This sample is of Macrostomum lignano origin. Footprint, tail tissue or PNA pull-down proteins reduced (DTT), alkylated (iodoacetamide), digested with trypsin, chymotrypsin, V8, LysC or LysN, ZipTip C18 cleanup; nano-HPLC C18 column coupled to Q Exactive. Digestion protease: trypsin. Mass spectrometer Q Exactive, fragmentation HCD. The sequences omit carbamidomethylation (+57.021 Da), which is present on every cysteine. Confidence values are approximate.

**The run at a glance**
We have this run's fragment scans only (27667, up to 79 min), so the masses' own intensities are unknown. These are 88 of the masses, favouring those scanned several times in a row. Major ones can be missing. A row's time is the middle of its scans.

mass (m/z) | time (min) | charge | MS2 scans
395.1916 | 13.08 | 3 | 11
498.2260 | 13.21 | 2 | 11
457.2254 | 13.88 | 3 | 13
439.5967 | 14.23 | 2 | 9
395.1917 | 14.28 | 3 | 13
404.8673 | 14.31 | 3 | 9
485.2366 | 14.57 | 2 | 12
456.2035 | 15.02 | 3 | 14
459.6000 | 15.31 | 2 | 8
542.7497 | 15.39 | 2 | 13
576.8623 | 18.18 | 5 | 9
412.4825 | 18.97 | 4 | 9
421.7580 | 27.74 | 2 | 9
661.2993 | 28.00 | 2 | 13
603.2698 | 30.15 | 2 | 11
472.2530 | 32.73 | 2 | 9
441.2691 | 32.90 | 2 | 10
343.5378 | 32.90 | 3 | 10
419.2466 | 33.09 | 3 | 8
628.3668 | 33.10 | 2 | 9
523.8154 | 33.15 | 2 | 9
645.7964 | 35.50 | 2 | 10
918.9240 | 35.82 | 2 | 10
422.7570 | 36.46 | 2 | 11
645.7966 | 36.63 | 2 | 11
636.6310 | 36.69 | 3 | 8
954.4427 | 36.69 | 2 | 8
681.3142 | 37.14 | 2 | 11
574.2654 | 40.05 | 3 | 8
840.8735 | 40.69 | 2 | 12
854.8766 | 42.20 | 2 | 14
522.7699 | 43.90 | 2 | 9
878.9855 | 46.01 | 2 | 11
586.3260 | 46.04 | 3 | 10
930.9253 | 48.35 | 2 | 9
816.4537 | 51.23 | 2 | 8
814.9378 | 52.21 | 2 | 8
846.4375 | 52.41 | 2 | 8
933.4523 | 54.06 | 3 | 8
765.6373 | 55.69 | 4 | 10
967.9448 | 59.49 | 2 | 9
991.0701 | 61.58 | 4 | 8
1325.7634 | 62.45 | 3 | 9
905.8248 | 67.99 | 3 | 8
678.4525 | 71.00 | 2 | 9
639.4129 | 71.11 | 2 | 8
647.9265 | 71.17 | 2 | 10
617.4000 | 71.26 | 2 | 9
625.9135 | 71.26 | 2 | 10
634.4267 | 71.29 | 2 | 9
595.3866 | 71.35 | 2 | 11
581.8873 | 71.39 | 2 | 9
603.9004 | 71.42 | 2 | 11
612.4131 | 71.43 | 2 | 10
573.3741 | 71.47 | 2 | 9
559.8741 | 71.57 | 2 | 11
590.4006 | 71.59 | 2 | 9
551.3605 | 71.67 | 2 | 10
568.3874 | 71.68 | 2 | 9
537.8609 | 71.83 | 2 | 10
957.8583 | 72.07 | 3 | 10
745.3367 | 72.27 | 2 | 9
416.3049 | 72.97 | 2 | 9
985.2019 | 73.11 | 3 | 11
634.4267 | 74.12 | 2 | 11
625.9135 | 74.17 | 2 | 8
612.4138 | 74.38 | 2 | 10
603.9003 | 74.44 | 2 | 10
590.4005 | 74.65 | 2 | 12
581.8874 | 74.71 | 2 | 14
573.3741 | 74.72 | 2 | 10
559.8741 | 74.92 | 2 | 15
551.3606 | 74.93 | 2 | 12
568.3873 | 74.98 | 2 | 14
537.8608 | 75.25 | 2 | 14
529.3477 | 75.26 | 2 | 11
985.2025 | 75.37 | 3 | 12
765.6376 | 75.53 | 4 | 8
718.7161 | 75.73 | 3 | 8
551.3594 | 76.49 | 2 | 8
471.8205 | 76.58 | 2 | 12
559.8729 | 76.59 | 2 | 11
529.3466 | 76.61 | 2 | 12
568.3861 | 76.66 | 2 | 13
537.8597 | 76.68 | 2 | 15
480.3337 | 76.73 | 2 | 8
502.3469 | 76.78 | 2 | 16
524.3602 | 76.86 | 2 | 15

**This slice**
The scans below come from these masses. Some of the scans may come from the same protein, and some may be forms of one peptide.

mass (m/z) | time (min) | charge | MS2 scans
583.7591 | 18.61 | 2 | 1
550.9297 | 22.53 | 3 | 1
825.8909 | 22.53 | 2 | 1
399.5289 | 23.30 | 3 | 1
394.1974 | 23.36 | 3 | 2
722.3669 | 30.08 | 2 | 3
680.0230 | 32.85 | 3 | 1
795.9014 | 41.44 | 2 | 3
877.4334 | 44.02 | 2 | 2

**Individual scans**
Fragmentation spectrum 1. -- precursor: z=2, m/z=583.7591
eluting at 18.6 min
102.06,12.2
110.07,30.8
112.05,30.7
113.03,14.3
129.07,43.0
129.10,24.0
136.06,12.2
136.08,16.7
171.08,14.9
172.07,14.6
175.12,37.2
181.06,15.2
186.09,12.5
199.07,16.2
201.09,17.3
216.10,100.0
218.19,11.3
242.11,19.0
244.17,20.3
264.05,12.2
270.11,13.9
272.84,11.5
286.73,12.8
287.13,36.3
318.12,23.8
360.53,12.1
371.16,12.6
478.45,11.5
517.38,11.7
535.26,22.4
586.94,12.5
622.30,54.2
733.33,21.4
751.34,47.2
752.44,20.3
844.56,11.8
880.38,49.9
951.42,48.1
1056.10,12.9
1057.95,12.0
Possible sequences:
- TNAEESSICR	almost certain, 99%
Source protein: VWFD domain-containing protein (A0A1I8JE62)
Identified fragments: Imm-E = 102.06; y1 = 175.12; NA internal = 186.09; b2-17 = 199.07; AE internal = 201.09; b2 = 216.10; b3-17 = 270.11; b3 = 287.13; y2-17 = 318.12; y4 = 535.26; y5 = 622.30; y6-18 = 733.33; y6 = 751.34; y7 = 880.38; y8 = 951.42

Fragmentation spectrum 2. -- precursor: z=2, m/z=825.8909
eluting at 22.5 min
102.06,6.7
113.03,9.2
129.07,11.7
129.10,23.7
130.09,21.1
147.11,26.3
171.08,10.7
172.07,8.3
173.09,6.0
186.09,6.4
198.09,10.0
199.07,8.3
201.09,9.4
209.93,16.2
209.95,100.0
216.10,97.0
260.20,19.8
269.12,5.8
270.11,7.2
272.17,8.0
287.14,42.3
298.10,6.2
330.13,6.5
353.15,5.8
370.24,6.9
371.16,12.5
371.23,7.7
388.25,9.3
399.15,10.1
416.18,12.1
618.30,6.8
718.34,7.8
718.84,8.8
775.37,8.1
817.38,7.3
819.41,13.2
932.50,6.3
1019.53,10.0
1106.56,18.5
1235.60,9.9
Against scan 1, the neutral mass is about 484.26 Da heavier. Shared peaks include scan 1's b2 and b3. Moved by the same mass: scan 1's y4 to 1019.53 (y8 here), y5 to 1106.56 (y9 here), y6 to 1235.60 (y10 here).
Possible sequences:
- TNAEESSICRDQLK	almost certain, 99%
Source protein: VWFD domain-containing protein (A0A1I8JE62)
Identified fragments: Imm-E = 102.06; y1-18 = 129.10; y1-17 = 130.09; y1 = 147.11; AE-28 internal = 173.09; NA internal = 186.09; b2-18 = 198.09; b2-17 = 199.07; AE internal = 201.09; b2 = 216.10; y2 = 260.20; b3-18 = 269.12; b3-17 = 270.11; b3 = 287.14; AEE internal = 330.13; y3-18 = 370.24; y3-17 = 371.23; y3 = 388.25; b4-17 = 399.15; b4 = 416.18; y10^2 = 618.30; y12^2 = 718.34; y12^2 isotope = 718.84; y13^2 = 775.37; precursor-17^2 = 817.38; y6 = 819.41; y7 = 932.50; y8 = 1019.53; y9 = 1106.56; y10 = 1235.60

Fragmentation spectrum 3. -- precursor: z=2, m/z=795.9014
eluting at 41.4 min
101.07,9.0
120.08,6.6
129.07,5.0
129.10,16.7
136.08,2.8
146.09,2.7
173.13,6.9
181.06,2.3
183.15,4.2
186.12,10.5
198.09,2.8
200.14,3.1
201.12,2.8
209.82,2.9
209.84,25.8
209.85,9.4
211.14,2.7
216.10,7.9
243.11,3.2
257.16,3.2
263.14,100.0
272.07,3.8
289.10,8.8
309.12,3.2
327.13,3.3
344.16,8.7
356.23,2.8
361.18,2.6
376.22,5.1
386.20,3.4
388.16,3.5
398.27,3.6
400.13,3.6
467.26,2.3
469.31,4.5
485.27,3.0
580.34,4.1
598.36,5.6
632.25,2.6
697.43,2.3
Possible sequences:
- TNQCQVEAGKVLPF	more likely than not, 65%
- other	less likely, 35%
Source protein: VWFD domain-containing protein (A0A1I8JE62), if the peptide is right
Identified fragments: Imm-Q = 101.07; Imm-F = 120.08; AG internal = 129.07; LP-28 internal = 183.15; GK internal = 186.12; b2-18 = 198.09; LP internal = 211.14; b2 = 216.10; NQ internal = 243.11; AGK internal = 257.16; y2 = 263.14; QC internal = 289.10; b3-17 = 327.13; b3 = 344.16; AGKV internal = 356.23; y3 = 376.22; EAGK internal = 386.20; CQV internal = 388.16; GKVL internal = 398.27; b5 = 632.25

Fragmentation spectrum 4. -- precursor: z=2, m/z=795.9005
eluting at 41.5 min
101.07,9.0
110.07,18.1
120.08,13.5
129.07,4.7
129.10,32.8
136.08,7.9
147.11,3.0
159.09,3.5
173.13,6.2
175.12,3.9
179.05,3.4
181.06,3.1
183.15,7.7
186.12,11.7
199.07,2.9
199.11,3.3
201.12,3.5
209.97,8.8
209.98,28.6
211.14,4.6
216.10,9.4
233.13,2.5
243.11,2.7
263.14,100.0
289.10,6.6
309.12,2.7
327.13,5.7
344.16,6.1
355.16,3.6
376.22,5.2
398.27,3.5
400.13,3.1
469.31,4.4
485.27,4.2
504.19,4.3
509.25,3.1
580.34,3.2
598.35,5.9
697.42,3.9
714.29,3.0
Possible sequences:
- TNQCQVEAGKVLPF	more likely than not, 75%
- other	less likely, 25%
Source protein: VWFD domain-containing protein (A0A1I8JE62), if the peptide is right
Identified fragments: Imm-Q = 101.07; Imm-F = 120.08; AG internal = 129.07; LP-28 internal = 183.15; GK internal = 186.12; b2-17 = 199.07; LP internal = 211.14; b2 = 216.10; NQ internal = 243.11; y2 = 263.14; QC internal = 289.10; b3-17 = 327.13; b3 = 344.16; y3 = 376.22; GKVL internal = 398.27; b4 = 504.19; b6-17 = 714.29

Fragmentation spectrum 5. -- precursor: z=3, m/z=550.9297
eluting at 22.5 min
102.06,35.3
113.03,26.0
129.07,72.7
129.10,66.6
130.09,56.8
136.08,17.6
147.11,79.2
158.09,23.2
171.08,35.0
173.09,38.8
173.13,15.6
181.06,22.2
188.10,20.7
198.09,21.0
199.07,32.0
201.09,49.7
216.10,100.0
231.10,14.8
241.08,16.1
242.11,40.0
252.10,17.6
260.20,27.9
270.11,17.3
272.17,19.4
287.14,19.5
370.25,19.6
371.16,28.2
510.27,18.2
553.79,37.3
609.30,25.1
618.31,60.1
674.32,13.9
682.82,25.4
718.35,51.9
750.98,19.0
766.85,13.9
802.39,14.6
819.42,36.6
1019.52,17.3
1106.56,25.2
The same neutral mass as scan 2, in a different charge state and at about the same time. The peaks in common include that scan's b3, y1, y2, y6, y8, y9, y10^2 and y12^2.
Possible sequences:
- TNAEESSICRDQLK	almost certain, 99%
Source protein: VWFD domain-containing protein (A0A1I8JE62)
Identified fragments: Imm-E = 102.06; y1-18 = 129.10; y1-17 = 130.09; y1 = 147.11; AE-28 internal = 173.09; a2 = 188.10; b2-18 = 198.09; b2-17 = 199.07; AE internal = 201.09; b2 = 216.10; y2 = 260.20; b3-17 = 270.11; b3 = 287.14; y3-18 = 370.25; y8^2 = 510.27; y9^2 = 553.79; y10-18^2 = 609.30; y10^2 = 618.31; y11^2 = 682.82; y12^2 = 718.35; y13-17^2 = 766.85; y6-17 = 802.39; y6 = 819.42; y8 = 1019.52; y9 = 1106.56

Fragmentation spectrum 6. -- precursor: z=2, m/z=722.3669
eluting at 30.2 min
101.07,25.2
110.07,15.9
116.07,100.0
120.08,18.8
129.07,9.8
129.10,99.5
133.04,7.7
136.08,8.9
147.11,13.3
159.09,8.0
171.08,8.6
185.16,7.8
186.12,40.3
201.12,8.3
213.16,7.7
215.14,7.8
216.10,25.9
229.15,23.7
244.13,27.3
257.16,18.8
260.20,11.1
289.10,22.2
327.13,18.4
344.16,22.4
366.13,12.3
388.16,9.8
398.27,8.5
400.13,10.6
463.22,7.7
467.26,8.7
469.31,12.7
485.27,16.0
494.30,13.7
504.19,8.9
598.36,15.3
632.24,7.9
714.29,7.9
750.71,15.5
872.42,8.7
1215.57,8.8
Possible sequences:
- TNQCQVEAGKVLP	almost certain, 99%
Source protein: VWFD domain-containing protein (A0A1I8JE62)
Identified fragments: Imm-Q = 101.07; y1 = 116.07; Imm-C(cam) = 133.04; b2 = 216.10; y2 = 229.15; AGK internal = 257.16; b3-17 = 327.13; b3 = 344.16; CQV internal = 388.16; GKVL internal = 398.27; b4 = 504.19; b5 = 632.24; b6-17 = 714.29; b11 = 1215.57

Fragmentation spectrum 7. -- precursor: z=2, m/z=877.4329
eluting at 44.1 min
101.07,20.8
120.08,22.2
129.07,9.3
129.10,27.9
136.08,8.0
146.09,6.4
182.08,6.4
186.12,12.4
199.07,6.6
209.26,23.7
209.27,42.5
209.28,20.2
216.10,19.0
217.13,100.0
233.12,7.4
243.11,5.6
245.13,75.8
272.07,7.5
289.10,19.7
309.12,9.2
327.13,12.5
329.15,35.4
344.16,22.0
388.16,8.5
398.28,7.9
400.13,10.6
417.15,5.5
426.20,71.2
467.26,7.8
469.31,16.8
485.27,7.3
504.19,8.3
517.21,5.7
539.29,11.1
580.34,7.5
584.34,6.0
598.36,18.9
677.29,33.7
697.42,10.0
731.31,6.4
Relative to scan 6, the neutral mass is about 310.13 Da heavier. Recurring here: that scan's b2, b3 and b4. Shifted by that mass: scan 6's y1 to 426.20 (y3 here), y2 to 539.29 (y4 here).
Possible sequences:
- TNQCQVEAGKVLPFY	almost certain, 99%
Source protein: VWFD domain-containing protein (A0A1I8JE62)
Identified fragments: Imm-Q = 101.07; Imm-F = 120.08; Imm-Y = 136.08; y1 = 182.08; b2-17 = 199.07; b2 = 216.10; b3-17 = 327.13; y2 = 329.15; b3 = 344.16; CQV internal = 388.16; GKVL internal = 398.28; QCQ internal = 417.15; y3 = 426.20; b4 = 504.19; CQVE internal = 517.21; y4 = 539.29; b6 = 731.31

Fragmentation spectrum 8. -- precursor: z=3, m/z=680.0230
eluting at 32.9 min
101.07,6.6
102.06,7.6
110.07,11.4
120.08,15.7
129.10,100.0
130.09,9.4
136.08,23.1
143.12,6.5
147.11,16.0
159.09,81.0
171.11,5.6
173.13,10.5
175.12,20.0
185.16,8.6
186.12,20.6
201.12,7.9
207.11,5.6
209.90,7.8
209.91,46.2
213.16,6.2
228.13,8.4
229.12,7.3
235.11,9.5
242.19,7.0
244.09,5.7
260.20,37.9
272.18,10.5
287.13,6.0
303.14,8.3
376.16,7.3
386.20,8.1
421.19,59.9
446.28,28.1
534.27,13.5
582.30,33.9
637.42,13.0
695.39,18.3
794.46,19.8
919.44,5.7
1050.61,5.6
Possible sequences:
- KTNQCQVEAGKVLPFYR	highly likely, 90%
Source protein: VWFD domain-containing protein (A0A1I8JE62)
Identified fragments: Imm-Q = 101.07; Imm-E = 102.06; Imm-F = 120.08; Imm-Y = 136.08; y1 = 175.12; y4 = 582.30; y5 = 695.39; y6 = 794.46; y9 = 1050.61

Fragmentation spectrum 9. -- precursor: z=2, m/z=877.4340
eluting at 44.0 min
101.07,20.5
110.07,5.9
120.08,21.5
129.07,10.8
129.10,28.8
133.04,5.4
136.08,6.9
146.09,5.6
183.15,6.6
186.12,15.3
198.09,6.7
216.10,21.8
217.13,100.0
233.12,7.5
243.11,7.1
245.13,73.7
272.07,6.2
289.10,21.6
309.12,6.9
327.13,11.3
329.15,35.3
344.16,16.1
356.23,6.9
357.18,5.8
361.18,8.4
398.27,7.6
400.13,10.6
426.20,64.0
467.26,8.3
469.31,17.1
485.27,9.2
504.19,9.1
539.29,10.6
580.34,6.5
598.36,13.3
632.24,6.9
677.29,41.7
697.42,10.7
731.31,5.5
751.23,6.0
The same precursor as scan 7 and at about the same time. Recurring here: that scan's b2, b3, b4, b6, y2, y3 and y4.
Possible sequences:
- TNQCQVEAGKVLPFY	almost certain, 99%
Source protein: VWFD domain-containing protein (A0A1I8JE62)
Identified fragments: Imm-Q = 101.07; Imm-F = 120.08; Imm-C(cam) = 133.04; Imm-Y = 136.08; b2-18 = 198.09; b2 = 216.10; b3-17 = 327.13; y2 = 329.15; b3 = 344.16; AGKV internal = 356.23; QVE internal = 357.18; GKVL internal = 398.27; y3 = 426.20; b4 = 504.19; y4 = 539.29; b5 = 632.24; b6 = 731.31

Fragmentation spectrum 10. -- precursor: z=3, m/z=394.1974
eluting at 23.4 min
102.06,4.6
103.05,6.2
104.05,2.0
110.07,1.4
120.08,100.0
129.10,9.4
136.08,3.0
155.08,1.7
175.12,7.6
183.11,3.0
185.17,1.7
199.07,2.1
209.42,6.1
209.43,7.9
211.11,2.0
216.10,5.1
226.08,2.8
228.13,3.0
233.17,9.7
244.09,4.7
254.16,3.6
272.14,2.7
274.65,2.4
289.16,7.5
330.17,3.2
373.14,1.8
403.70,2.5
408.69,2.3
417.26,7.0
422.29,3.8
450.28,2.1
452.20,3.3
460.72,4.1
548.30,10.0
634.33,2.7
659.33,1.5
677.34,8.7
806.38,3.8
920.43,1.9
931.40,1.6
Possible sequences:
- FLNEEMKNR	almost certain, 99%
Source protein: VWFD domain-containing protein (A0A1I8JE62)
Identified fragments: Imm-E = 102.06; Imm-M = 104.05; Imm-F = 120.08; y1 = 175.12; NE-28 internal = 216.10; NE-18 internal = 226.08; LN internal = 228.13; a2 = 233.17; NE internal = 244.09; y2-17 = 272.14; y4^2 = 274.65; y2 = 289.16; y5-18^2 = 330.17; NEE internal = 373.14; y6^2 = 403.70; y3 = 417.26; y7-17^2 = 452.20; y7^2 = 460.72; y4 = 548.30; y5-18 = 659.33; y5 = 677.34; y6 = 806.38; y7 = 920.43

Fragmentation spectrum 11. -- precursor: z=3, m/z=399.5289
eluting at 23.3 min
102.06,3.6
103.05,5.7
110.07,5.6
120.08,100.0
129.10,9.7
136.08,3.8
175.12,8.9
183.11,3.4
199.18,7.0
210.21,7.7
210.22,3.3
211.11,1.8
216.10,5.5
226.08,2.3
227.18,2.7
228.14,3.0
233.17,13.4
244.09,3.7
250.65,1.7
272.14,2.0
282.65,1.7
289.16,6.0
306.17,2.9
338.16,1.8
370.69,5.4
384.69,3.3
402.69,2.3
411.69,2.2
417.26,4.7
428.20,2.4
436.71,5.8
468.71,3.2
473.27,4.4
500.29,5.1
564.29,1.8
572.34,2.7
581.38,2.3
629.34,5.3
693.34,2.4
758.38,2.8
Compared with scan 10, this peptide measures about 15.99 Da heavier. Shared peaks include that scan's y1, y2 and y3. Moved by the same mass, divided by the ion's charge: that scan's y4 to 564.29, y4^2 to 282.65, y5 to 693.34, y6^2 to 411.69, y7^2 to 468.71.
Possible sequences:
- FLNEEM[+15.9949]KNR	almost certain, 99%
Source protein: VWFD domain-containing protein (A0A1I8JE62)
Identified fragments: Imm-E = 102.06; Imm-F = 120.08; y1 = 175.12; NE-28 internal = 216.10; NE-18 internal = 226.08; LN internal = 228.14; a2 = 233.17; NE internal = 244.09; y4-64^2 = 250.65; y2-17 = 272.14; y4^2 = 282.65; y2 = 289.16; y5-18^2 = 338.16; y6-18^2 = 402.69; y6^2 = 411.69; y3 = 417.26; y7-64^2 = 436.71; y7^2 = 468.71; y4-64 = 500.29; y4 = 564.29; y5-64 = 629.34; y5 = 693.34; y6-64 = 758.38

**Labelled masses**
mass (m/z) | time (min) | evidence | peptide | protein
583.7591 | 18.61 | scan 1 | TNAEESSICR | VWFD domain-containing protein (A0A1I8JE62)
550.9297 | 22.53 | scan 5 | TNAEESSICRDQLK | VWFD domain-containing protein (A0A1I8JE62)
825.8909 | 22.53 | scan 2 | TNAEESSICRDQLK | VWFD domain-containing protein (A0A1I8JE62)
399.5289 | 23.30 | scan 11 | FLNEEM[+15.9949]KNR | VWFD domain-containing protein (A0A1I8JE62)
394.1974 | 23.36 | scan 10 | FLNEEMKNR | VWFD domain-containing protein (A0A1I8JE62)
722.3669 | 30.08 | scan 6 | TNQCQVEAGKVLP | VWFD domain-containing protein (A0A1I8JE62)
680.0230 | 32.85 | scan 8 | KTNQCQVEAGKVLPFYR | VWFD domain-containing protein (A0A1I8JE62)
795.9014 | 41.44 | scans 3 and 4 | TNQCQVEAGKVLPF (uncertain) | VWFD domain-containing protein (A0A1I8JE62), if the peptide is right
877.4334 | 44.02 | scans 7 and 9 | TNQCQVEAGKVLPFY | VWFD domain-containing protein (A0A1I8JE62)

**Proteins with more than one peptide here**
- Scans 1, 2, 5, 6, 7, 8, 9, 10 and 11: 6 peptides of VWFD domain-containing protein (A0A1I8JE62). These scans cover residues 1833-1846, 1848-1864 and 1875-1883 of its 2081 residues. Scans 3 and 4 may belong here too.